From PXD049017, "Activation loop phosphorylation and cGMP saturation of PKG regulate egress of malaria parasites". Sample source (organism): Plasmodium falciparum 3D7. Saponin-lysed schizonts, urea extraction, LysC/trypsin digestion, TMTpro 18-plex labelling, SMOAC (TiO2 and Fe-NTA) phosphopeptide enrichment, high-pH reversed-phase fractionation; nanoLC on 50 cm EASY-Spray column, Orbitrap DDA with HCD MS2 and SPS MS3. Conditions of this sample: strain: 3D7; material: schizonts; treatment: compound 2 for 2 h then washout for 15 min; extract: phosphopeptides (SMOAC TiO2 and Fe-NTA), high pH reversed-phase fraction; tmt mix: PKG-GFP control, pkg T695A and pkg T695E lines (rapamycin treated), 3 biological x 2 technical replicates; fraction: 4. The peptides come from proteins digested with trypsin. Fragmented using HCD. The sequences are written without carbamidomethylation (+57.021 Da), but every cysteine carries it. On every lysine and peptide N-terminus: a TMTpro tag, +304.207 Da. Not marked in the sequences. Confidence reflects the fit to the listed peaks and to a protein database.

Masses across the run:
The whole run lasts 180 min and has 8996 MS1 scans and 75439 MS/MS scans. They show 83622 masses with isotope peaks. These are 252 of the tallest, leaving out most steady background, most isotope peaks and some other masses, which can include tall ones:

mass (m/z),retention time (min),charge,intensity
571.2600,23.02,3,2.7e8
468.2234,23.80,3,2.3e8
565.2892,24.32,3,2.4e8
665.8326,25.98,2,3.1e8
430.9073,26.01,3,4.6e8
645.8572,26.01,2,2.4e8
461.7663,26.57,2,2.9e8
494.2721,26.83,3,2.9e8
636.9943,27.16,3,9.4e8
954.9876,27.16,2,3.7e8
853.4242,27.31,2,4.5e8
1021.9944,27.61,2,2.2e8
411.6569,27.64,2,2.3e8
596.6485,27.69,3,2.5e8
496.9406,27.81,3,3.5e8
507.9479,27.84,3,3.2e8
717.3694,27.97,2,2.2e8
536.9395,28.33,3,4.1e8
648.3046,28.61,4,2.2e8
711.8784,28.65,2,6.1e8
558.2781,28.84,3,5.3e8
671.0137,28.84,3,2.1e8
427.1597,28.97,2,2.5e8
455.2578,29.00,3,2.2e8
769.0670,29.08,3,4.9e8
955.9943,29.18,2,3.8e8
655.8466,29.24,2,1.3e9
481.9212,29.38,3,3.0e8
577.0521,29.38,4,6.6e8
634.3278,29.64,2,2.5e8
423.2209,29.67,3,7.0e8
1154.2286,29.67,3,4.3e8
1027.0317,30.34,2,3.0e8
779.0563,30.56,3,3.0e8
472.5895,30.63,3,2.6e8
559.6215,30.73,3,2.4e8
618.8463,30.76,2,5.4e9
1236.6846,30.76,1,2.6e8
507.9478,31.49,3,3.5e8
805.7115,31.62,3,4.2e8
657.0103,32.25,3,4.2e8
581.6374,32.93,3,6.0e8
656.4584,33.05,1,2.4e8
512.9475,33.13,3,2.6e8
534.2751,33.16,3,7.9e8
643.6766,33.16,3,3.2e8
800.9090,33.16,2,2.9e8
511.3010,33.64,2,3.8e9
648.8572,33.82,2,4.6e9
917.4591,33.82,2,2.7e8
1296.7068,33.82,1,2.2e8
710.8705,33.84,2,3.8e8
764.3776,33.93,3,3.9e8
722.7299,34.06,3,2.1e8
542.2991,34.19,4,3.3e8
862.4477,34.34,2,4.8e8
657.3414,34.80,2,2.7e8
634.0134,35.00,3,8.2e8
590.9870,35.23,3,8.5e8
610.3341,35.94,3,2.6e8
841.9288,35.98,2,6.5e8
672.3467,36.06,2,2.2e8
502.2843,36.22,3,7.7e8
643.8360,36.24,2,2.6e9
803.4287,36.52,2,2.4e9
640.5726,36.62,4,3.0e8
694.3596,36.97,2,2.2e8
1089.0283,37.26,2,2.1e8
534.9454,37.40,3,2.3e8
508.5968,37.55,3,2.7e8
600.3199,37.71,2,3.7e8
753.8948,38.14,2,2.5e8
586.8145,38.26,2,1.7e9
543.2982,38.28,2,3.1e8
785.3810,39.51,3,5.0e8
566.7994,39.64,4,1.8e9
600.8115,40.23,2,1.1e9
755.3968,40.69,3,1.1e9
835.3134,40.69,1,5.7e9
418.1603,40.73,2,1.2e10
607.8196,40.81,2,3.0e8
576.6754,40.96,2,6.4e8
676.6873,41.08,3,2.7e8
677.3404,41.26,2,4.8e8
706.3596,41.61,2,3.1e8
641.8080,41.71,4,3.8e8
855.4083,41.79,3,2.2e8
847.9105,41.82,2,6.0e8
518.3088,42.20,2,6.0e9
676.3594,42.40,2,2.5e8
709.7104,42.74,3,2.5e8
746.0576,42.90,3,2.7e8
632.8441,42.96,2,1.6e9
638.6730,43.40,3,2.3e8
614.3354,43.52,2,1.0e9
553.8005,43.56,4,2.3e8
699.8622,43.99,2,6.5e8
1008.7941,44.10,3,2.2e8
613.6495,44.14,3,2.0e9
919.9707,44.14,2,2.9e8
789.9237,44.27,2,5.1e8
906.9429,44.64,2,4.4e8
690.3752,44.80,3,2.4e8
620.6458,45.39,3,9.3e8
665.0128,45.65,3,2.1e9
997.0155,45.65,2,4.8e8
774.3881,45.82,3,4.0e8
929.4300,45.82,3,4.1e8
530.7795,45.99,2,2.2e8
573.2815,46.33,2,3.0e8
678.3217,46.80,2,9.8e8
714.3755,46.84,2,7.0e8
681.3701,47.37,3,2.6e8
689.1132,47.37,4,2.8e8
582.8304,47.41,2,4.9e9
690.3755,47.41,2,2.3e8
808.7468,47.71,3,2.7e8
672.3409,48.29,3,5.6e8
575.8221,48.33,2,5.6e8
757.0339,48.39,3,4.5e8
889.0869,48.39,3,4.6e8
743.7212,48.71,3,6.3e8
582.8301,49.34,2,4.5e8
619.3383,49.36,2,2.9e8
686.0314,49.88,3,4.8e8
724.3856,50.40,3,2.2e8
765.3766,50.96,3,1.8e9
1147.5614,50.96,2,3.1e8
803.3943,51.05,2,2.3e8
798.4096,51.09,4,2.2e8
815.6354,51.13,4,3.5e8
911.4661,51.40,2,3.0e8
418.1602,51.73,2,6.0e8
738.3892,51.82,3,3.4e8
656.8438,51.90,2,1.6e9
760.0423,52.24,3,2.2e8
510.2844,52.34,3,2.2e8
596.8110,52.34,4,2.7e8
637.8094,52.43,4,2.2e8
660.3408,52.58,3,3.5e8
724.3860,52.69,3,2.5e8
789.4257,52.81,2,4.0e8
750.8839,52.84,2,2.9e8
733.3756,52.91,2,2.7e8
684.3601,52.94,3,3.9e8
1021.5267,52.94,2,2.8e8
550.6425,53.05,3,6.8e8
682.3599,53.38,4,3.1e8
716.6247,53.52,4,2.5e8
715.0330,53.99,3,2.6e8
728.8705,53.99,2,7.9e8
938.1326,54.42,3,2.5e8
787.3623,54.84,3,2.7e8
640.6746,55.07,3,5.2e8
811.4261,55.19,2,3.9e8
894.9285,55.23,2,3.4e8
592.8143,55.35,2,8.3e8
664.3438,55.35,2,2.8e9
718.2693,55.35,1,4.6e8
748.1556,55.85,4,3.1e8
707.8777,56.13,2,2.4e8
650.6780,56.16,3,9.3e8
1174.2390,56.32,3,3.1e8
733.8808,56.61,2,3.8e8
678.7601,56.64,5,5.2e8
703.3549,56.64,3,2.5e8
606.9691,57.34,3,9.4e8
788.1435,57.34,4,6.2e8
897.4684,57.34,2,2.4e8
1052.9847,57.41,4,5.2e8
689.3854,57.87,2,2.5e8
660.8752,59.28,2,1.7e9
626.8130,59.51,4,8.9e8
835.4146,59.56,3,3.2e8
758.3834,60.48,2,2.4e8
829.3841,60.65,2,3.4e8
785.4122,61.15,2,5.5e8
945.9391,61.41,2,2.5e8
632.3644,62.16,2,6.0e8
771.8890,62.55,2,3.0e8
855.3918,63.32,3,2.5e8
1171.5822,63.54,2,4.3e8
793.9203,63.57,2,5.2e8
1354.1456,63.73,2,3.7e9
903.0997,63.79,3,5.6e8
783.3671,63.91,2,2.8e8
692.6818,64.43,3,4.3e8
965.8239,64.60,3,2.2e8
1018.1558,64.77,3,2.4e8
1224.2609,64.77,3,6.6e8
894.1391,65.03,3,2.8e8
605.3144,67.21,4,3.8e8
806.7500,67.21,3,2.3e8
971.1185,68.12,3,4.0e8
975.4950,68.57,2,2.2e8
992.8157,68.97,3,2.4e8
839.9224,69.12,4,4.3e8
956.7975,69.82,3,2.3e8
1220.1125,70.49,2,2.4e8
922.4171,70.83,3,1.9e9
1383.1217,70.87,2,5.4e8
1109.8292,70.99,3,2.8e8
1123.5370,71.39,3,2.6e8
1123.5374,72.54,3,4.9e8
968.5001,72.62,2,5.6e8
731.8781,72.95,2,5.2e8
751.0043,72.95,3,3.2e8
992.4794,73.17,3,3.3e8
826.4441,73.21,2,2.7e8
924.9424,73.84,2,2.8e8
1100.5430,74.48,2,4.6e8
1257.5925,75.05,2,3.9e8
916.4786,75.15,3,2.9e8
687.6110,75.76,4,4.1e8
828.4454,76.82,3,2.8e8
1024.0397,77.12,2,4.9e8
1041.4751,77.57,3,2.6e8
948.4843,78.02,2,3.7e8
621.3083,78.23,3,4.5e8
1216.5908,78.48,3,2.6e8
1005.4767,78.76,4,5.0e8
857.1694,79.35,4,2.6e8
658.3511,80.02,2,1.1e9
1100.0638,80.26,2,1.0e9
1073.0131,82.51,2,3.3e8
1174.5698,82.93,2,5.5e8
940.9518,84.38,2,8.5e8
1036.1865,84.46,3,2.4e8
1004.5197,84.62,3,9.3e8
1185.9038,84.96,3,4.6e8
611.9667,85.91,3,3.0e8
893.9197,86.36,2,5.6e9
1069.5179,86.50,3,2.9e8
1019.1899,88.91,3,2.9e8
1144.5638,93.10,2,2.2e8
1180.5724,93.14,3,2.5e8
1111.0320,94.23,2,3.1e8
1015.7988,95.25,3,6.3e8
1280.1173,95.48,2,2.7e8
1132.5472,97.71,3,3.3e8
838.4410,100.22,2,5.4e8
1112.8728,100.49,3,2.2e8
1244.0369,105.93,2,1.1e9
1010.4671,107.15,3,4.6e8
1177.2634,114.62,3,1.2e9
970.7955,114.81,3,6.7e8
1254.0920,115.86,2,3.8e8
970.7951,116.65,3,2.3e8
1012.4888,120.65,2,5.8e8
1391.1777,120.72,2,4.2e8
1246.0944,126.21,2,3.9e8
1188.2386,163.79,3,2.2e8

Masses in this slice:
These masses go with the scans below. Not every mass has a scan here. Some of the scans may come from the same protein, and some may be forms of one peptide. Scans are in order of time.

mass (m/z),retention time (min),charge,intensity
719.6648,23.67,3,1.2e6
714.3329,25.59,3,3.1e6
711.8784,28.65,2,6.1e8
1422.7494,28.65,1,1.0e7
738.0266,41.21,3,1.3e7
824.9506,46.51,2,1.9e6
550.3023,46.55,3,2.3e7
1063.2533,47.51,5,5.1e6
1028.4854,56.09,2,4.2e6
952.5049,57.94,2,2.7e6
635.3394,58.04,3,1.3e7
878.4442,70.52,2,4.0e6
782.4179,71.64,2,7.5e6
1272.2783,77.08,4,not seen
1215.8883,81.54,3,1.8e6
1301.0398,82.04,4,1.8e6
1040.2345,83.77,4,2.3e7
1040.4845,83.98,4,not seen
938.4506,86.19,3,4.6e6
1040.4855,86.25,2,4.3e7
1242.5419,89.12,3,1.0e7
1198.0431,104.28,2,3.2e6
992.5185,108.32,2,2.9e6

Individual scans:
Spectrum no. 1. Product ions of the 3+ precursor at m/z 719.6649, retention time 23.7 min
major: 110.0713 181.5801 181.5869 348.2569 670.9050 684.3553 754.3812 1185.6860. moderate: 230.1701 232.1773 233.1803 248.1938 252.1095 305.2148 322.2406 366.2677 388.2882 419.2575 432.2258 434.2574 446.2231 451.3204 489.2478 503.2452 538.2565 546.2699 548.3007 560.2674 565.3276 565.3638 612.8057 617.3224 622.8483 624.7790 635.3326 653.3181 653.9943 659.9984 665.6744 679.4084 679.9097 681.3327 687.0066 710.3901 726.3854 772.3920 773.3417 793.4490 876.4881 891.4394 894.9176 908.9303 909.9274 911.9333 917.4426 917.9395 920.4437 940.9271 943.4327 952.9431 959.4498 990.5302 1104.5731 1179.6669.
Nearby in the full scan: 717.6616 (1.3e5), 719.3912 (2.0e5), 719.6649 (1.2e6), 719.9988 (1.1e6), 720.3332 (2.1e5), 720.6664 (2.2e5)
Marked peaks: {"451.32": "y1 +K", "565.36": "y2 +N", "679.41": "y3 +N", "793.45": "y4 +N", "653.32": "y8^2", "419.26": "b1 +N", "548.30": "b2 +E", "876.49": "y5-64", "990.53": "y6-64", "1104.57": "y7-64", "617.32": "b3-98", "754.38": "b4-98", "891.44": "b5-98", "446.22": "b5-98^2", "503.25": "b6-98^2", "560.27": "b7-98^2", "687.01": "precursor-98^3", "110.07": "immonium H", "305.21": "tag ion"}
ID: NES[+79.9663]HHNNM[+15.9949]NNNK
Confidence: very high, 99%
Other contenders: none close
From: ubiquitinyl hydrolase 1 (PF3D7_1408700, Q8IM09)

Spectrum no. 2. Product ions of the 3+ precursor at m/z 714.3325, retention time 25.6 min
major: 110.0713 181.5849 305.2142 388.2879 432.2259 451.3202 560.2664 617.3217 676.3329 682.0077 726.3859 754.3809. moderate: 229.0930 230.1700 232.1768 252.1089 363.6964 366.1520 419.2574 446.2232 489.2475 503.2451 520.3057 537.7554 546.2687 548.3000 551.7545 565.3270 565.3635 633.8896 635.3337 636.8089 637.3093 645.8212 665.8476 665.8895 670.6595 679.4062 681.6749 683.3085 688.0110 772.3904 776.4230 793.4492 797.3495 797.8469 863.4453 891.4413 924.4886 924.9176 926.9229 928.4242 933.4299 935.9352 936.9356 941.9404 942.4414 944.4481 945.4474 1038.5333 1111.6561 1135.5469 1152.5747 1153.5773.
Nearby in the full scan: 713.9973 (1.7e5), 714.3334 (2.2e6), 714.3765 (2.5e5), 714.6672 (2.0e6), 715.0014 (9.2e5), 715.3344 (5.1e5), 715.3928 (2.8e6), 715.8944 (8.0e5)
Compared with scan 1, this peptide measures about 16.00 Da lighter. Shared peaks include that scan's b1, b2, y1, y2, y3 and y4.
Marked peaks: {"451.32": "y1 +K", "565.36": "y2 +N", "679.41": "y3 +N", "793.45": "y4 +N", "924.49": "y5 +M", "1038.53": "y6 +N", "1152.57": "y7 +N", "797.35": "y10^2 +S[+79.9663]HH", "419.26": "b1 +N", "548.30": "b2 +E", "776.42": "y4-17", "1135.55": "y7-17", "636.81": "y8-17^2", "617.32": "b3-98", "754.38": "b4-98", "891.44": "b5-98", "446.22": "b5-98^2", "503.25": "b6-98^2", "560.27": "b7-98^2", "520.31": "a2", "681.67": "precursor-98^3", "229.09": "int NN", "252.11": "int HN", "366.15": "int HNN", "110.07": "immonium H", "305.21": "tag ion", "637.31": "y8-17^2 13C", "797.85": "y10^2 13C"}
ID: NES[+79.9663]HHNNMNNNK
Confidence: very high, 99%
Other contenders: none close
From: ubiquitinyl hydrolase 1 (PF3D7_1408700, Q8IM09)

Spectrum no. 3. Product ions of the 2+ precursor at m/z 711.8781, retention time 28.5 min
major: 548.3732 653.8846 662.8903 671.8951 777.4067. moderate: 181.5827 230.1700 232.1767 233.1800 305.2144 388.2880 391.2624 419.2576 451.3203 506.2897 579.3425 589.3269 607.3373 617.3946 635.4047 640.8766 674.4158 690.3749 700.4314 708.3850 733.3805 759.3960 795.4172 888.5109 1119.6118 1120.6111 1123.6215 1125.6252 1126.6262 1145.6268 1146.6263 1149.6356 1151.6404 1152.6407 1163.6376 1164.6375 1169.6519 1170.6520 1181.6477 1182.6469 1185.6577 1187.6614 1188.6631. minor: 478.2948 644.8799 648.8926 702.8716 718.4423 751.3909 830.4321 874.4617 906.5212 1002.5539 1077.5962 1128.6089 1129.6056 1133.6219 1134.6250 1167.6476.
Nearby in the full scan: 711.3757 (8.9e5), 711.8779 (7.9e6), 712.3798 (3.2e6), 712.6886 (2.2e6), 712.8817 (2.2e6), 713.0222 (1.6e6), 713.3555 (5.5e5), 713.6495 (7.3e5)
Marked peaks: {"451.32": "y1 +K", "548.37": "y2 +P", "419.26": "b1 +N", "506.29": "b2 +S", "607.34": "b3 +T", "708.39": "b4 +T", "617.39": "y3-98", "718.44": "y4-98", "906.52": "y6-98", "589.33": "b3-18", "690.37": "b4-18", "777.41": "b5-98", "874.46": "b6-98", "391.26": "a1", "478.29": "a2", "579.34": "a3", "662.89": "precursor-98^2", "702.87": "precursor-18^2", "305.21": "tag ion"}
ID: NSTTS[+79.9663]PK
Confidence: high, 95%
Other contenders: none close
From: Histone chaperone domain-containing protein (PF3D7_1140200, Q8IHW3)

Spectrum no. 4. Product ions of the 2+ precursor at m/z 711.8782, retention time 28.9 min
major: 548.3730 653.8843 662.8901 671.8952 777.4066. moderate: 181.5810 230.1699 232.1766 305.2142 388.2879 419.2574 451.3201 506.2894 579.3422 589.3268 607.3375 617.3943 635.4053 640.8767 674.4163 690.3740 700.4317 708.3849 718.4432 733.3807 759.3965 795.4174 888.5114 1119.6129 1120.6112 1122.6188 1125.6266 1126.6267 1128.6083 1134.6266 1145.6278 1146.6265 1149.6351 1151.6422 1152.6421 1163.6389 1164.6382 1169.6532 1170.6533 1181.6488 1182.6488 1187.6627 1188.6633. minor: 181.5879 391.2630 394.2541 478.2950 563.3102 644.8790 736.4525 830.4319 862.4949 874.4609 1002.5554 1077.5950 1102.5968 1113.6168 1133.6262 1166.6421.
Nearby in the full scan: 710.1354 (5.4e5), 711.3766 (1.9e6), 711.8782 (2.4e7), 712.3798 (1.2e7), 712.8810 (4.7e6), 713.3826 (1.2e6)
The same precursor as scan 3 and at about the same time. The peaks in common include scan 3's b1, b2, b3, b4, y1 and y2.
Marked peaks: {"451.32": "y1 +K", "548.37": "y2 +P", "419.26": "b1 +N", "506.29": "b2 +S", "607.34": "b3 +T", "708.38": "b4 +T", "617.39": "y3-98", "718.44": "y4-98", "589.33": "b3-18", "690.37": "b4-18", "777.41": "b5-98", "874.46": "b6-98", "391.26": "a1", "478.30": "a2", "579.34": "a3", "662.89": "precursor-98^2", "305.21": "tag ion"}
ID: NSTTS[+79.9663]PK
Confidence: high, 90%
Other contenders: NSTT[+79.9663]SPK [very low, 5%]
The fragments leave the site open.
From: Histone chaperone domain-containing protein (PF3D7_1140200, Q8IHW3)

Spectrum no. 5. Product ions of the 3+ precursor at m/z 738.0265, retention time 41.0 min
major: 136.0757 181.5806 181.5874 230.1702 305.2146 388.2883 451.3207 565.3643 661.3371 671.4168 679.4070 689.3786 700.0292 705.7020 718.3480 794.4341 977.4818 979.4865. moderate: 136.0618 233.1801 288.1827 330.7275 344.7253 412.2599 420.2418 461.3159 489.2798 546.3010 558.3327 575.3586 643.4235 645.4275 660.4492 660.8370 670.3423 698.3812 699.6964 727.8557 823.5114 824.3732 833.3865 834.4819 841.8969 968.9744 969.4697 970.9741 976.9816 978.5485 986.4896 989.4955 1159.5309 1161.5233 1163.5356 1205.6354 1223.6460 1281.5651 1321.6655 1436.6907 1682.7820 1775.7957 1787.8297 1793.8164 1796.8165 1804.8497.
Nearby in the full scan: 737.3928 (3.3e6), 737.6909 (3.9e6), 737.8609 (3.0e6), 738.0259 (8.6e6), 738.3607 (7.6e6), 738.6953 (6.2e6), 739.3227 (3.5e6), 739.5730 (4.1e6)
Marked peaks: {"451.32": "y1 +K", "565.36": "y2 +N", "679.41": "y3 +N", "794.43": "y4 +D", "461.32": "b1 +R", "575.36": "b2 +N", "288.18": "b2^2", "344.73": "b3^2 +L", "558.33": "b2-17", "671.42": "b3-17", "834.48": "b4-17", "489.28": "b6-98^2", "546.30": "b7-98^2", "1205.64": "b8-98", "660.84": "b9-98^2", "718.35": "b10-98^2", "660.45": "a3", "136.08": "immonium Y", "305.21": "tag ion"}
ID: RNLYGS[+79.9663]NNDDNNK
Confidence: very high, 99%
Other contenders: none close
From: ubiquitinyl hydrolase 1 (PF3D7_1408700, Q8IM09)

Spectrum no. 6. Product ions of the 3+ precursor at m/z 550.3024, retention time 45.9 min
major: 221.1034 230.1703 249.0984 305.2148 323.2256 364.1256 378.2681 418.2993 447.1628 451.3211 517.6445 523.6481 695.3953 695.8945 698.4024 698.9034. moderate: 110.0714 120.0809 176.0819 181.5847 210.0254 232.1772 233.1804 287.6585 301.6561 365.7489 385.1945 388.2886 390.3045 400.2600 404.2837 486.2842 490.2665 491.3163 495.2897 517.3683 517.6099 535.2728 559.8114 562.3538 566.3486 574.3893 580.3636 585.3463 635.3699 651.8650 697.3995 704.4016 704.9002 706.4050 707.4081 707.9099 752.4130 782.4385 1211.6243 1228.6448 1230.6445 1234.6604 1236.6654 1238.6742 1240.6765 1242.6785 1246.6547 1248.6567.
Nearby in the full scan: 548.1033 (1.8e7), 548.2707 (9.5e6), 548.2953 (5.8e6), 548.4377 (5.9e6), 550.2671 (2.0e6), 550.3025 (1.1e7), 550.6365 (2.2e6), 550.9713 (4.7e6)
Marked peaks: {"451.32": "y1 +K", "580.36": "y2 +E", "695.40": "y3 +D", "752.41": "y4 +G", "418.30": "b1 +L", "517.37": "b2 +V", "574.39": "b3 +G", "365.75": "b4^2 +R", "535.27": "b7^2 +S[+79.9663]GD", "562.35": "y2-18", "400.26": "b5-98^2", "486.28": "b7-98^2", "390.30": "a1", "517.64": "precursor-98^3", "305.21": "tag ion"}
ID: LVGRS[+79.9663]GDEK
Confidence: very high, 99%
Other contenders: none close
From: ubiquitinyl hydrolase 1 (PF3D7_1408700, Q8IM09)

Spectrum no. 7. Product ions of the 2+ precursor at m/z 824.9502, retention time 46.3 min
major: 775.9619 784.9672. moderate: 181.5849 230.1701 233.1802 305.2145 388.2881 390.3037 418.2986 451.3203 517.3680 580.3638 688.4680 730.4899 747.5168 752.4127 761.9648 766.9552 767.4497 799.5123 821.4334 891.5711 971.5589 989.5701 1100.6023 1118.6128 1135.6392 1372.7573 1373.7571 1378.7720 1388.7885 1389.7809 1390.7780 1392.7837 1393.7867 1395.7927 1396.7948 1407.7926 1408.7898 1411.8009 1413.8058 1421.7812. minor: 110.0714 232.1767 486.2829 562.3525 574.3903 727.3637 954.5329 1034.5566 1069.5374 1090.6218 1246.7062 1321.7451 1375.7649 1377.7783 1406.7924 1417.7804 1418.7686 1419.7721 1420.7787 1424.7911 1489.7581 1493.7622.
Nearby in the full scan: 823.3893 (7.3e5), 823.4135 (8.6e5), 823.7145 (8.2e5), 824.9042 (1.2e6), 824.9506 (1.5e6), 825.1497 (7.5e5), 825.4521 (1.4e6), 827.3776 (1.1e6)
Same neutral mass as scan 6, at another charge and at about the same time. The peaks in common include scan 6's b1, b2, b3, y1, y2 and y4.
Marked peaks: {"451.32": "y1 +K", "580.36": "y2 +E", "752.41": "y4 +GD", "418.30": "b1 +L", "517.37": "b2 +V", "574.39": "b3 +G", "730.49": "b4 +R", "1069.54": "b7 +S[+79.9663]GD", "562.35": "y2-18", "821.43": "y5-98", "1034.56": "y7-98", "799.51": "b5-98", "971.56": "b7-98", "486.28": "b7-98^2", "1100.60": "b8-98", "390.30": "a1", "775.96": "precursor-98^2", "305.21": "tag ion"}
ID: LVGRS[+79.9663]GDEK
Confidence: very high, 99%
Other contenders: none close
From: ubiquitinyl hydrolase 1 (PF3D7_1408700, Q8IM09)

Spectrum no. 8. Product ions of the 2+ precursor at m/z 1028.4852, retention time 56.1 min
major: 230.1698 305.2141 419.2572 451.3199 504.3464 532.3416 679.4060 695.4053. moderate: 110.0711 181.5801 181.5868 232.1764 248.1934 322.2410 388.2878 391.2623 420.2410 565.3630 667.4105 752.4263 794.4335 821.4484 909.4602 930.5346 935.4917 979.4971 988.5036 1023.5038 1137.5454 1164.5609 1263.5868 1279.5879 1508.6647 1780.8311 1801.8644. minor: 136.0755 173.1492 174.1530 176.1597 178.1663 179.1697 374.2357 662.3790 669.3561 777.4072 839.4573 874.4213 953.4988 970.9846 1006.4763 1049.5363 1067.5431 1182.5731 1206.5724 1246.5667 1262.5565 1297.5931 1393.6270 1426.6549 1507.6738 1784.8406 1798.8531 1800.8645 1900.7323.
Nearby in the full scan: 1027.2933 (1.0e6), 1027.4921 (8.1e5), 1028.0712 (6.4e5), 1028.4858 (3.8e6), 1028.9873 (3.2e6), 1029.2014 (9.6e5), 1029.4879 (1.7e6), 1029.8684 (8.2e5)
Against scan 5, the neutral mass is about 156.10 Da lighter. Recurring here: scan 5's y1, y2, y3 and y4. Moved by the same mass: scan 5's b2 to 419.26 (b1 here).
Marked peaks: {"451.32": "y1 +K", "565.36": "y2 +N", "679.41": "y3 +N", "794.43": "y4 +D", "909.46": "y5 +D", "1023.50": "y6 +N", "1137.55": "y7 +N", "419.26": "b1 +N", "532.34": "b2 +L", "695.41": "b3 +Y", "752.43": "b4 +G", "662.38": "y3-17", "777.41": "y4-17", "1006.48": "y6-17", "1206.57": "y8-98", "1263.59": "y9-98", "1426.65": "y10-98", "821.45": "b5-98", "935.49": "b6-98", "1049.54": "b7-98", "1164.56": "b8-98", "1279.59": "b9-98", "1393.63": "b10-98", "1507.67": "b11-98", "391.26": "a1", "504.35": "a2", "667.41": "a3", "979.50": "precursor-98^2", "136.08": "immonium Y", "305.21": "tag ion", "1508.66": "b11-98 13C"}
ID: NLYGS[+79.9663]NNDDNNK
Confidence: very high, 99%
Other contenders: none close
From: ubiquitinyl hydrolase 1 (PF3D7_1408700, Q8IM09)

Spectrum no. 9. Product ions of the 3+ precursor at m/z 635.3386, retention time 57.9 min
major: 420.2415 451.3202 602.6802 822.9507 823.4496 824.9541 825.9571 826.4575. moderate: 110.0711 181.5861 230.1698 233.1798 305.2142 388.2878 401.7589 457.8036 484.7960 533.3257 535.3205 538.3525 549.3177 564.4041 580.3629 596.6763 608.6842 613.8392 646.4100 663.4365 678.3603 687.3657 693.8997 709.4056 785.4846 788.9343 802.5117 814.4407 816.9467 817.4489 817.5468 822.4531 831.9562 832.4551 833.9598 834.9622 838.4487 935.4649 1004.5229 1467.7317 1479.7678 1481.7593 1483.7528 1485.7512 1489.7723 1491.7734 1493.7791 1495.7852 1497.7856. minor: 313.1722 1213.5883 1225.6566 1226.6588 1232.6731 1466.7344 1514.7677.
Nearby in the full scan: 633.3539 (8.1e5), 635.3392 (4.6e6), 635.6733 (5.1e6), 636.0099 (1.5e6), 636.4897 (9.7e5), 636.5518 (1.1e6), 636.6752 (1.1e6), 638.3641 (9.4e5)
Marked peaks: {"451.32": "y1 +K", "580.36": "y2 +E", "709.41": "y3 +E", "838.45": "y4 +E", "420.24": "b1 +D", "533.33": "b2 +I", "646.41": "b3 +I", "802.51": "b4 +R", "401.76": "b4^2", "1004.52": "y6-98", "1467.73": "y9-17", "693.90": "y9-98^2", "785.48": "b4-17", "484.80": "b6-98^2", "549.32": "b7-98^2", "613.84": "b8-98^2", "678.36": "b9-98^2", "602.68": "precursor-98^3", "305.21": "tag ion"}
ID: DIIRPS[+79.9663]EEEK
Confidence: very high, 99%
Other contenders: none close
From: ubiquitinyl hydrolase 1 (PF3D7_1408700, Q8IM09)

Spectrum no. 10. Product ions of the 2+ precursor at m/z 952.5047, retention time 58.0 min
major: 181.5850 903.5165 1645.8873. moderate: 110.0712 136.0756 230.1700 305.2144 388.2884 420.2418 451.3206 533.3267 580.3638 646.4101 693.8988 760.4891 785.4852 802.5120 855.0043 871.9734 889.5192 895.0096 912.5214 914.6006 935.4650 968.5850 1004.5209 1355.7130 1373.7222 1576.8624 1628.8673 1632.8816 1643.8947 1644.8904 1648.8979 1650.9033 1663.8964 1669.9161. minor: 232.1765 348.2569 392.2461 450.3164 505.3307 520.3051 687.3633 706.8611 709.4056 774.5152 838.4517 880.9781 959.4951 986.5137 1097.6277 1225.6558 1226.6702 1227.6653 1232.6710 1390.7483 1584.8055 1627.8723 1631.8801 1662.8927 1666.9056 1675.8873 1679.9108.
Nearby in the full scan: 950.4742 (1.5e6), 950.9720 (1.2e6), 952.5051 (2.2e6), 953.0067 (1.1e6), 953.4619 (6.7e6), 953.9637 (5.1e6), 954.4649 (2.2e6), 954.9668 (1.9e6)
Same neutral mass as scan 9, in a different charge state and at about the same time. Shared peaks include scan 9's b1, b2, b3, b4, y1, y2, y3 and y4.
Marked peaks: {"451.32": "y1 +K", "580.36": "y2 +E", "709.41": "y3 +E", "838.45": "y4 +E", "420.24": "b1 +D", "533.33": "b2 +I", "646.41": "b3 +I", "802.51": "b4 +R", "1004.52": "y6-98", "693.90": "y9-98^2", "785.49": "b4-17", "968.59": "b6-98", "1097.63": "b7-98", "1226.67": "b8-98", "1355.71": "b9-98", "392.25": "a1", "505.33": "a2", "774.52": "a4", "903.52": "precursor-98^2", "305.21": "tag ion", "1227.67": "b8-98 13C"}
ID: DIIRPS[+79.9663]EEEK
Confidence: very high, 99%
Other contenders: none close
From: ubiquitinyl hydrolase 1 (PF3D7_1408700, Q8IM09)

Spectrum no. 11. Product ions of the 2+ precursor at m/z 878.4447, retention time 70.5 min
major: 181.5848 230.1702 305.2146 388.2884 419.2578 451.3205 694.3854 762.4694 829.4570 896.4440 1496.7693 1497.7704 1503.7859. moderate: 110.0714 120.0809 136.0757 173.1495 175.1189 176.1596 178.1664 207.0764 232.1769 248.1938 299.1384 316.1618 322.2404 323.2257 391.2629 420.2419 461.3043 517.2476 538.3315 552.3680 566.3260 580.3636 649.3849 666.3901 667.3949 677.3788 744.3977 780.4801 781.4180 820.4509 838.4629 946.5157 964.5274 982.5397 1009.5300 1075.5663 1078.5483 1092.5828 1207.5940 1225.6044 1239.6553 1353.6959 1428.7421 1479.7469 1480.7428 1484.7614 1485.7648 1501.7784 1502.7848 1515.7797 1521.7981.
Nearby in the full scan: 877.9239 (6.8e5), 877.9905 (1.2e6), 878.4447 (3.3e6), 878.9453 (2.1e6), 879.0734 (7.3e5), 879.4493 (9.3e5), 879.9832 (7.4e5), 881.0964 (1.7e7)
Marked peaks: {"451.32": "y1 +K", "580.36": "y2 +E", "419.26": "b1 +N", "566.33": "b2 +F", "694.39": "b3 +Q", "781.42": "b4 +S", "896.44": "b5 +D", "1009.53": "b6 +I", "649.38": "y3-98", "762.47": "y4-98", "964.53": "y6-98", "1092.58": "y7-98", "1239.66": "y8-98", "1078.55": "b7-98", "1207.59": "b8-98", "391.26": "a1", "538.33": "a2", "666.39": "a3", "829.46": "precursor-98^2", "120.08": "immonium F", "305.21": "tag ion"}
ID: NFQSDIS[+79.9663]EK
Confidence: very high, 99%
Other contenders: none close
From: Histone chaperone domain-containing protein (PF3D7_1140200, Q8IHW3)

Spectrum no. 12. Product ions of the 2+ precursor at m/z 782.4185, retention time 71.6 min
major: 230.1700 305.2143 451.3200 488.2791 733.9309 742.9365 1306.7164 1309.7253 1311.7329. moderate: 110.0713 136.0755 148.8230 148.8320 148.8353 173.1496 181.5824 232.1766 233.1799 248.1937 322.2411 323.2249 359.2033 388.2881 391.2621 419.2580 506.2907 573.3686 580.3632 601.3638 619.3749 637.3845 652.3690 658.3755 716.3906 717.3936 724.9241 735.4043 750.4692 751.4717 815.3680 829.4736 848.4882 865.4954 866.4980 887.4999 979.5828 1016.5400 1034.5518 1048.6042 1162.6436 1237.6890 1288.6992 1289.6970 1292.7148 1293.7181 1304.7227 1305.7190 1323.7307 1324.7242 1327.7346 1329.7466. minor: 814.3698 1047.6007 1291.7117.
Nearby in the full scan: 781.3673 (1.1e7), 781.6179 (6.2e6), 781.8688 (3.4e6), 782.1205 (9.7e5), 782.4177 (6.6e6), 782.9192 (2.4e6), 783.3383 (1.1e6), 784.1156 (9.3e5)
Marked peaks: {"451.32": "y1 +K", "580.36": "y2 +E", "637.38": "y3 +G", "750.47": "y4 +L", "865.50": "y5 +D", "419.26": "b1 +N", "814.37": "b4 +S[+79.9663]ID", "619.37": "y3-18", "1047.60": "y7-98", "488.28": "b2-98", "601.36": "b3-98", "716.39": "b4-98", "829.47": "b5-98", "391.26": "a1", "305.21": "tag ion"}
ID: NS[+79.9663]IDLGEK
Confidence: very high, 99%
Other contenders: none close
From: ubiquitinyl hydrolase 1 (PF3D7_1408700, Q8IM09)

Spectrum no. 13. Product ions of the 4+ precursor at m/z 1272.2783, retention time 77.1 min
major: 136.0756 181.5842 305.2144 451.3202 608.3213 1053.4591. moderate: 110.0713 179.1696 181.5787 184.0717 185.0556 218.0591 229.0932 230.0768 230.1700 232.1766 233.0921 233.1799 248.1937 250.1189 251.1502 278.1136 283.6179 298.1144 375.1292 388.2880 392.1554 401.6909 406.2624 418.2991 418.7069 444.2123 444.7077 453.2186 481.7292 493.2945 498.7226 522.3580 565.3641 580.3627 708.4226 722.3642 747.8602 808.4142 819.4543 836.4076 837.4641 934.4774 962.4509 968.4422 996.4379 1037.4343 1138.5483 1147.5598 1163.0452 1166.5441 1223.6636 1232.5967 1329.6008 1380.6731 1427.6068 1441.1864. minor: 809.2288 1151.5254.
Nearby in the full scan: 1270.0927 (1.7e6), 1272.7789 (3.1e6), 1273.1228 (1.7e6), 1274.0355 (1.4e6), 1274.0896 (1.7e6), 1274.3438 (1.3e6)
Marked peaks: {"451.32": "y1 +K", "580.36": "y2 +E", "708.42": "y3 +Q", "837.46": "y4 +E", "406.26": "b1 +T", "493.29": "b2 +S", "608.32": "b3 +D", "722.36": "b4 +N", "836.41": "b5 +N", "996.44": "b6 +C", "1053.46": "b7 +G", "1166.54": "b8 +I", "1329.60": "b9 +Y", "819.45": "y4-18", "934.48": "y5-17", "808.41": "a5", "968.44": "a6", "1138.55": "a8", "218.06": "int CG", "229.09": "int NN", "230.08": "int DN", "250.12": "int YN-28", "251.15": "int HL", "278.11": "int YN", "392.16": "int YNN", "110.07": "immonium H", "136.08": "immonium Y", "305.21": "tag ion"}
ID: TSDNNCGIYNNYNNDDDDDNNSNIDNHLFS[+79.9663]M[+15.9949]ENEQEK
Confidence: low, 50%
Other contenders: TSDNNCGIYNNYNNDDDDDNNS[+79.9663]NIDNHLFSM[+15.9949]ENEQEK [very low, 30%]; TSDNNCGIYNNY[+79.9663]NNDDDDDNNSNIDNHLFSM[+15.9949]ENEQEK [very low, 5%]
The fragments leave the site open.
From: ubiquitinyl hydrolase 1 (PF3D7_1408700, Q8IM09)

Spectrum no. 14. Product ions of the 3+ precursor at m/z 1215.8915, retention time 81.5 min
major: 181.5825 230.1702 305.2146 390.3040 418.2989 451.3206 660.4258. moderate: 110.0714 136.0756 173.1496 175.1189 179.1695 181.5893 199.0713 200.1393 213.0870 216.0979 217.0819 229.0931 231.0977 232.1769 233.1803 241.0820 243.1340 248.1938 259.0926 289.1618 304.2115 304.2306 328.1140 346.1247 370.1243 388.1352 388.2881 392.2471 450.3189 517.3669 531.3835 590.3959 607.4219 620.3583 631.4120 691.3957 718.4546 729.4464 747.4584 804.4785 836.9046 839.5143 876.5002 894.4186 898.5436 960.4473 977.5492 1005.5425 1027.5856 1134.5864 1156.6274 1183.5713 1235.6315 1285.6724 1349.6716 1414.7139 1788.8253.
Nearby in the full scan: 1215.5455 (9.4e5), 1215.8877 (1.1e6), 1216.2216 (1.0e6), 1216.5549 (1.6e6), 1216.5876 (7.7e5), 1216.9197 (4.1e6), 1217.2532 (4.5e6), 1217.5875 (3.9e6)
Marked peaks: {"451.32": "y1 +K", "607.42": "y2 +R", "304.21": "y2^2", "898.54": "y4 +YQ", "1027.59": "y5 +E", "1156.63": "y6 +E", "1285.67": "y7 +E", "1414.71": "y8 +E", "836.90": "y10^2 +EE", "894.42": "y11^2 +D", "418.30": "b1 +I", "531.38": "b2 +I", "660.43": "b3 +E", "747.46": "b4 +S", "876.50": "b5 +E", "1005.54": "b6 +E", "1134.59": "b7 +E", "1235.63": "b8 +T", "1349.67": "b9 +N", "590.40": "y2-17", "718.45": "y3-17", "729.45": "b4-18", "390.30": "a1", "977.55": "a6", "199.07": "int ES-18", "213.09": "int ET-18", "216.10": "int TN", "217.08": "int ES", "231.10": "int ET", "241.08": "int EE-18", "243.13": "int IE", "259.09": "int EE", "328.11": "int ESE-18", "346.12": "int ESE", "370.12": "int EEE-18", "388.14": "int EEE", "136.08": "immonium Y", "305.21": "tag ion"}
ID: IIESEEETNINS[+79.9663]DDEEEEEEYQRK
Confidence: very high, 98%
Other contenders: none close
From: Histone chaperone domain-containing protein (PF3D7_1140200, Q8IHW3)

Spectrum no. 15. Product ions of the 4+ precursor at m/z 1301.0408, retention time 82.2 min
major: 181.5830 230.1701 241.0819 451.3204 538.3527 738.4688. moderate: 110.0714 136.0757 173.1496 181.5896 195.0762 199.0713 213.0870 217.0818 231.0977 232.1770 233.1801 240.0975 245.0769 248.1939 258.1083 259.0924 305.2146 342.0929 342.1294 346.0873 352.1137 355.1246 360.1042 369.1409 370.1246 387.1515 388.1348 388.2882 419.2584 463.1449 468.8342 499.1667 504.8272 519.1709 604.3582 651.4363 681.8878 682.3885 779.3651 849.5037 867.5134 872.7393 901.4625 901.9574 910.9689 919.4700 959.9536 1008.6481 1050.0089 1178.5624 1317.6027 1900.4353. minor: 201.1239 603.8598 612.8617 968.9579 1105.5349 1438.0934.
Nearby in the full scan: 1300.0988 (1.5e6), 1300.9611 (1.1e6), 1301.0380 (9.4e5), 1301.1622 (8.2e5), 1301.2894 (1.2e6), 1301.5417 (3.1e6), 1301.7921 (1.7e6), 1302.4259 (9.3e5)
Marked peaks: {"451.32": "y1 +K", "538.35": "y2 +S", "651.44": "y3 +L", "738.47": "y4 +S", "867.51": "y5 +E", "1008.65": "b3 +KRD", "504.83": "b3^2", "612.86": "b5^2 +SE", "849.50": "y5-18", "603.86": "b5-18^2", "919.47": "b11-98^2", "342.09": "int DED-18", "346.09": "int DDD", "360.10": "int DED", "369.14": "int EQE-18", "370.12": "int EEE-18", "387.15": "int EQE", "388.13": "int EEE", "136.08": "immonium Y", "305.21": "tag ion", "604.36": "b5-18^2 13C"}
ID: KRDSESS[+79.9663]NNNDY[+79.9663]NEEYDEDDDEQEEEEEEESLSK
Confidence: very low, 15%
Other contenders: KRDS[+79.9663]ESSNNNDY[+79.9663]NEEYDEDDDEQEEEEEEESLSK [very low, 10%]; KRDSESS[+79.9663]NNNDYNEEY[+79.9663]DEDDDEQEEEEEEESLSK [very low, 10%]; KRDSES[+79.9663]SNNNDY[+79.9663]NEEYDEDDDEQEEEEEEESLSK [very low, 10%]; something unlisted [low, 55%]
The fragments leave the site open.
From: Histone chaperone domain-containing protein (PF3D7_1140200, Q8IHW3), if the peptide is right

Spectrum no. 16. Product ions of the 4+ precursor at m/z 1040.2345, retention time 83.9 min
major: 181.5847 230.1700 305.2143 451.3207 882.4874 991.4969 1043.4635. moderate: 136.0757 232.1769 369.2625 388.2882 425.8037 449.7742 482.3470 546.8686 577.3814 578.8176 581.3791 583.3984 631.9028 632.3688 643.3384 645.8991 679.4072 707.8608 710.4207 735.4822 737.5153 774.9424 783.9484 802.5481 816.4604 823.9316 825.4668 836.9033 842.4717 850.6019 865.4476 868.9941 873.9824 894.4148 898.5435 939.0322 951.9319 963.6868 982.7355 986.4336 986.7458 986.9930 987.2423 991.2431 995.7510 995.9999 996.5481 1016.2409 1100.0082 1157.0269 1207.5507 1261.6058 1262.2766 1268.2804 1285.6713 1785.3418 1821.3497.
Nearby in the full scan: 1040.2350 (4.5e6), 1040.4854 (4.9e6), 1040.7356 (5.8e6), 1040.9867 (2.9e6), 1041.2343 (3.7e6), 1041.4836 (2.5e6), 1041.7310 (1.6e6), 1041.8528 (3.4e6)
Against scan 14, the neutral mass is about 512.26 Da heavier. Shared peaks include that scan's y1, y4, y7, y10^2 and y11^2.
Marked peaks: {"451.32": "y1 +K", "735.48": "y3 +QR", "898.54": "y4 +Y", "449.77": "y4^2", "578.82": "y6^2 +EE", "1285.67": "y7 +E", "643.34": "y7^2", "707.86": "y8^2 +E", "836.90": "y10^2 +EE", "894.41": "y11^2 +D", "951.93": "y12^2 +D", "737.52": "b1 +K", "369.26": "b1^2", "850.60": "b2 +I", "425.80": "b2^2", "963.69": "b3 +I", "482.35": "b3^2", "546.87": "b4^2 +E", "823.93": "b8^2", "986.43": "y13-98^2", "1043.46": "y14-98^2", "1100.01": "y15-98^2", "1157.03": "y16-98^2", "1207.55": "y17-98^2", "581.38": "b5-98^2", "645.90": "b6-98^2", "710.42": "b7-98^2", "774.94": "b8-98^2", "825.47": "b9-98^2", "865.45": "b9-18^2", "882.49": "b10-98^2", "939.03": "b11-98^2", "136.08": "immonium Y", "305.21": "tag ion"}
ID: KIIES[+79.9663]EEETNINS[+79.9663]DDEEEEEEYQRK
Confidence: very high, 99%
Other contenders: none close
From: Histone chaperone domain-containing protein (PF3D7_1140200, Q8IHW3)

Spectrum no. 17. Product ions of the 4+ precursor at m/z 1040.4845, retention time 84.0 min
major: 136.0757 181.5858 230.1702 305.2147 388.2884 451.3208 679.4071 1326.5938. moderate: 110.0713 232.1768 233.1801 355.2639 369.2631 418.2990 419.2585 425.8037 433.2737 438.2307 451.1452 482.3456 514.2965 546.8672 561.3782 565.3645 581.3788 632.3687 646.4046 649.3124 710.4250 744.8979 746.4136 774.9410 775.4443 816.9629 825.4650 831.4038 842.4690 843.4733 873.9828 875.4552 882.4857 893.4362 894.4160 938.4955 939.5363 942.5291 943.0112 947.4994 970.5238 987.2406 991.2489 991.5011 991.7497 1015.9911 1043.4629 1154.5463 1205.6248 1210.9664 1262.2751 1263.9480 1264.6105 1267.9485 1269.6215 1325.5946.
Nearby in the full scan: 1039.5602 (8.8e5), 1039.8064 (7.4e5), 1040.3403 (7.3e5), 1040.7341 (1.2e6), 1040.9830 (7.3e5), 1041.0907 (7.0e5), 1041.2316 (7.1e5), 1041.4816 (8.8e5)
Marked peaks: {"451.32": "y1 +K", "514.30": "y5^2", "894.42": "y11^2", "369.26": "b1^2 +K", "425.80": "b2^2 +I", "482.35": "b3^2 +I", "546.87": "b4^2 +E", "1043.46": "y14-98^2", "581.38": "b5-98^2", "710.43": "b7-98^2", "774.94": "b8-98^2", "825.47": "b9-98^2", "882.49": "b10-98^2", "136.08": "immonium Y", "305.21": "tag ion", "775.44": "b8-98^2 13C"}
ID: KIIES[+79.9663]EEETNINS[+79.9663]DDEEEEEEYQRK via the M+1 peak
Confidence: high, 90%
Other contenders: none close
From: Histone chaperone domain-containing protein (PF3D7_1140200, Q8IHW3)

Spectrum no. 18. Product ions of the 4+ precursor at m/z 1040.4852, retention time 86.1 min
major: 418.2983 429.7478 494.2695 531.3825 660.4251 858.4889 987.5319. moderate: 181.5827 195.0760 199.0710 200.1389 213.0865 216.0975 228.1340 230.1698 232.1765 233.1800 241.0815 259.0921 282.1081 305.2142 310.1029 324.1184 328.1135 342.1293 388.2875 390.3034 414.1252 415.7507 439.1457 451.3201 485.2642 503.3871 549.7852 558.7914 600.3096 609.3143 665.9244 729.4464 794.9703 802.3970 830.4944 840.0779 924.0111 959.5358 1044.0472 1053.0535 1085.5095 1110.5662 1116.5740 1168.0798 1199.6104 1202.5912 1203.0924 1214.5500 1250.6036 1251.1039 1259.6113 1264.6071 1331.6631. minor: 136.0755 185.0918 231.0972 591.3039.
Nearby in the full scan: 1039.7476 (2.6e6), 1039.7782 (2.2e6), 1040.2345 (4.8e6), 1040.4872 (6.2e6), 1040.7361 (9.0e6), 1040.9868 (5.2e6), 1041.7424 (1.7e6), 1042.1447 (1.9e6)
Marked peaks: {"451.32": "y1 +K", "665.92": "y5^2", "794.97": "y7^2 +EE", "924.01": "y9^2 +EE", "1053.05": "y11^2 +EE", "1110.57": "y12^2 +D", "1168.08": "y13^2 +D", "418.30": "b1 +I", "531.38": "b2 +I", "660.43": "b3 +E", "1085.51": "b6 +S[+79.9663]EE", "1214.55": "b7 +E", "1044.05": "y11-18^2", "1202.59": "y14-98^2", "1259.61": "y15-98^2", "729.45": "b4-98", "858.49": "b5-98", "987.53": "b6-98", "1116.57": "b7-98", "1331.66": "b9-98", "390.30": "a1", "503.39": "a2", "200.14": "int NI-28", "213.09": "int ET-18", "216.10": "int TN", "228.13": "int NI", "231.10": "int ET", "241.08": "int EE-18", "259.09": "int EE", "136.08": "immonium Y", "305.21": "tag ion", "1203.09": "y14-98^2 13C"}
ID: IIES[+79.9663]EEETNINS[+79.9663]DDEEEEEEYQRKK via the M+1 peak
Confidence: very high, 99%
Other contenders: none close
From: Histone chaperone domain-containing protein (PF3D7_1140200, Q8IHW3)

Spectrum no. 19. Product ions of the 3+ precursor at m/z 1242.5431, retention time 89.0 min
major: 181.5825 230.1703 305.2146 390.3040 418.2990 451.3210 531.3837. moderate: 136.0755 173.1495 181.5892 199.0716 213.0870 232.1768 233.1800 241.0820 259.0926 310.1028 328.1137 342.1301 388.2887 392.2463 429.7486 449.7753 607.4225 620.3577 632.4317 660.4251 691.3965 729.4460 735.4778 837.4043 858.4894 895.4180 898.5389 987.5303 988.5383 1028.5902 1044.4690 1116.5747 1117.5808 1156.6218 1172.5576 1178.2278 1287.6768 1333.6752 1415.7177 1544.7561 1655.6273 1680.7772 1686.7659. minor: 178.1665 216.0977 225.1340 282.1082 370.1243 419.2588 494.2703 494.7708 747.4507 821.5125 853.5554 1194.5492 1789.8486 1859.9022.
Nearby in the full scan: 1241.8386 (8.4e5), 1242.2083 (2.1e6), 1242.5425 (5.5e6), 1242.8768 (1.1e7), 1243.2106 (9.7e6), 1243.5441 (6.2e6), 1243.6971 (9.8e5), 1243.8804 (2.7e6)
Compared with scan 14, the neutral mass is about 79.95 Da heavier. Recurring here: scan 14's b1, b2, b3, y1, y2, y4 and y6.
Marked peaks: {"451.32": "y1 +K", "607.42": "y2 +R", "735.48": "y3 +Q", "898.54": "y4 +Y", "449.78": "y4^2", "1156.62": "y6 +EE", "418.30": "b1 +I", "531.38": "b2 +I", "660.43": "b3 +E", "729.45": "b4-98", "858.49": "b5-98", "987.53": "b6-98", "1116.57": "b7-98", "390.30": "a1", "632.43": "a3", "136.08": "immonium Y", "305.21": "tag ion", "1117.58": "b7-98 13C"}
ID: IIES[+79.9663]EEETNINS[+79.9663]DDEEEEEEYQRK
Confidence: low, 55%
Other contenders: IIES[+79.9663]EEET[+79.9663]NINSDDEEEEEEYQRK [low, 45%]
The fragments leave the site open.
From: Histone chaperone domain-containing protein (PF3D7_1140200, Q8IHW3)

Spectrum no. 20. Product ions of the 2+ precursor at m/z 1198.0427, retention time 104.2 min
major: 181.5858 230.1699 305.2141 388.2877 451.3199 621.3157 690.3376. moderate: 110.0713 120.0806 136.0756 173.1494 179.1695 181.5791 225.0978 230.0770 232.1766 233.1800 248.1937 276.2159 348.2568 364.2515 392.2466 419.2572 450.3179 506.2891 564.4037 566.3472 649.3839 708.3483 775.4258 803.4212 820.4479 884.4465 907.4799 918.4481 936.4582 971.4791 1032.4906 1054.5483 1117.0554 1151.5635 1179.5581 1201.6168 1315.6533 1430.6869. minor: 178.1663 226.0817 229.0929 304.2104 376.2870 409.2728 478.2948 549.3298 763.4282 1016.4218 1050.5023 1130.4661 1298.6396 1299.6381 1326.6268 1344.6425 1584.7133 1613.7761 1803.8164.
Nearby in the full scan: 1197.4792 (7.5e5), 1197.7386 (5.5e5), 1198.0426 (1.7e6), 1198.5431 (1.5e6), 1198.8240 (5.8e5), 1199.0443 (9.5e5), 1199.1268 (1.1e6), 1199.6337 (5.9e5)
Marked peaks: {"451.32": "y1 +K", "566.35": "y2 +D", "884.45": "y5 +GNM[+15.9949]", "971.48": "y6 +S", "690.34": "y9^2 +NFF", "392.25": "b1 +S", "506.29": "b2 +N", "621.32": "b3 +D", "1016.42": "b6 +S[+79.9663]ID", "1130.47": "b7 +N", "649.38": "y3-64", "763.43": "y4-64", "820.45": "y5-64", "907.48": "y6-64", "1054.55": "y7-64", "1201.62": "y8-64", "1315.65": "y9-64", "1430.69": "y10-64", "803.42": "b5-98", "918.45": "b6-98", "1032.49": "b7-98", "1179.56": "b8-98", "1326.63": "b9-98", "1584.71": "b12-98", "364.25": "a1", "478.29": "a2", "120.08": "immonium F", "305.21": "tag ion"}
ID: SNDS[+79.9663]IDNFFSGNM[+15.9949]DK
Confidence: moderate, 65%
Other contenders: SNDSIDNFFS[+79.9663]GNM[+15.9949]DK [very low, 30%]
The fragments leave the site open.
From: ubiquitinyl hydrolase 1 (PF3D7_1408700, Q8IM09)

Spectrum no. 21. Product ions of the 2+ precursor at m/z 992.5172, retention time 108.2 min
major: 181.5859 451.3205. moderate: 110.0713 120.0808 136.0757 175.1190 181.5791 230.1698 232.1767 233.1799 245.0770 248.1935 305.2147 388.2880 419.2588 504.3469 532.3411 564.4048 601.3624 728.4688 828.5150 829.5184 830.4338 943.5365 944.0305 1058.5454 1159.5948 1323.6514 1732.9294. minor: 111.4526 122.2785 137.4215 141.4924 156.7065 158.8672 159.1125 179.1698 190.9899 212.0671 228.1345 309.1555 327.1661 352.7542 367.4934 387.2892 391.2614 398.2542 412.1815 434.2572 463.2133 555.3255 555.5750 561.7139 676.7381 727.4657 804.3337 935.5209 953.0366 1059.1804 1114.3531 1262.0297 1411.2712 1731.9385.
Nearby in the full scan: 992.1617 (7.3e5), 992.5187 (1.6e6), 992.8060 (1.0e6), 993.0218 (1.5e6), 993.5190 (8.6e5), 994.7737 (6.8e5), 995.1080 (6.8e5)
Marked peaks: {"451.32": "y1 +K", "564.40": "y2 +I", "727.47": "y3 +Y", "828.52": "y4 +T", "943.54": "y5 +D", "419.26": "b1 +N", "532.34": "b2 +I", "601.36": "b3-98", "830.43": "b5-98", "1058.55": "b7-98", "1159.59": "b8-98", "391.26": "a1", "504.35": "a2", "136.08": "immonium Y", "305.21": "tag ion"}
ID: NIS[+79.9663]NDIDTYIK
Confidence: very high, 99%
Other contenders: none close
From: ubiquitinyl hydrolase 1 (PF3D7_1408700, Q8IM09)

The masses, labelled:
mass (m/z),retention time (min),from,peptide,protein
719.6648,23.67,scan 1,NES[+79.9663]HHNNM[+15.9949]NNNK,ubiquitinyl hydrolase 1 (Q8IM09)
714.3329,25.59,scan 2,NES[+79.9663]HHNNMNNNK,ubiquitinyl hydrolase 1 (Q8IM09)
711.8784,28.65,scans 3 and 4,NSTTS[+79.9663]PK,Histone chaperone domain-containing protein (Q8IHW3)
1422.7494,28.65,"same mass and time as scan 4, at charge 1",NSTTS[+79.9663]PK (site uncertain),Histone chaperone domain-containing protein (Q8IHW3)
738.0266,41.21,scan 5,RNLYGS[+79.9663]NNDDNNK,ubiquitinyl hydrolase 1 (Q8IM09)
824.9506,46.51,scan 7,LVGRS[+79.9663]GDEK,ubiquitinyl hydrolase 1 (Q8IM09)
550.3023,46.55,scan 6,LVGRS[+79.9663]GDEK,ubiquitinyl hydrolase 1 (Q8IM09)
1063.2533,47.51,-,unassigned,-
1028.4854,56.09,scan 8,NLYGS[+79.9663]NNDDNNK,ubiquitinyl hydrolase 1 (Q8IM09)
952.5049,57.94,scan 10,DIIRPS[+79.9663]EEEK,ubiquitinyl hydrolase 1 (Q8IM09)
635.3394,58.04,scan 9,DIIRPS[+79.9663]EEEK,ubiquitinyl hydrolase 1 (Q8IM09)
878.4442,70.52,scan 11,NFQSDIS[+79.9663]EK,Histone chaperone domain-containing protein (Q8IHW3)
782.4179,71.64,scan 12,NS[+79.9663]IDLGEK,ubiquitinyl hydrolase 1 (Q8IM09)
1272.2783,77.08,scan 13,TSDNNCGIYNNYNNDDDDDNNSNIDNHLFS[+79.9663]M[+15.9949]ENEQEK (site uncertain),ubiquitinyl hydrolase 1 (Q8IM09)
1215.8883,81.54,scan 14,IIESEEETNINS[+79.9663]DDEEEEEEYQRK,Histone chaperone domain-containing protein (Q8IHW3)
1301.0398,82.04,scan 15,KRDSESS[+79.9663]NNNDY[+79.9663]NEEYDEDDDEQEEEEEEESLSK (only a guess),"Histone chaperone domain-containing protein (Q8IHW3), if the peptide is right"
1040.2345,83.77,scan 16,KIIES[+79.9663]EEETNINS[+79.9663]DDEEEEEEYQRK,Histone chaperone domain-containing protein (Q8IHW3)
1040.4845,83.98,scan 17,KIIES[+79.9663]EEETNINS[+79.9663]DDEEEEEEYQRK via the M+1 peak,Histone chaperone domain-containing protein (Q8IHW3)
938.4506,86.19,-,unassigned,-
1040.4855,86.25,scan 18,IIES[+79.9663]EEETNINS[+79.9663]DDEEEEEEYQRKK via the M+1 peak,Histone chaperone domain-containing protein (Q8IHW3)
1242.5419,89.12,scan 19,IIES[+79.9663]EEETNINS[+79.9663]DDEEEEEEYQRK (site uncertain),Histone chaperone domain-containing protein (Q8IHW3)
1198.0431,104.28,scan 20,SNDS[+79.9663]IDNFFSGNM[+15.9949]DK (site uncertain),ubiquitinyl hydrolase 1 (Q8IM09)
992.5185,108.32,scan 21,NIS[+79.9663]NDIDTYIK,ubiquitinyl hydrolase 1 (Q8IM09)

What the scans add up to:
- Scans 1, 2, 5, 6, 7, 8, 9, 10, 12, 13, 20 and 21: 9 peptides of ubiquitinyl hydrolase 1 (PF3D7_1408700, Q8IM09). These scans cover residues 1366-1375, 3228-3236, 4661-4668, 5236-5248, 5984-6020, 6437-6447, 6476-6490 and 6858-6869 of its 7182 residues.
- Scans 3, 4, 11, 14, 16, 17, 18 and 19: 5 peptides of Histone chaperone domain-containing protein (PF3D7_1140200, Q8IHW3). These scans cover residues 82-90, 113-138 and 200-206 of its 447 residues. Scan 15 may belong here too.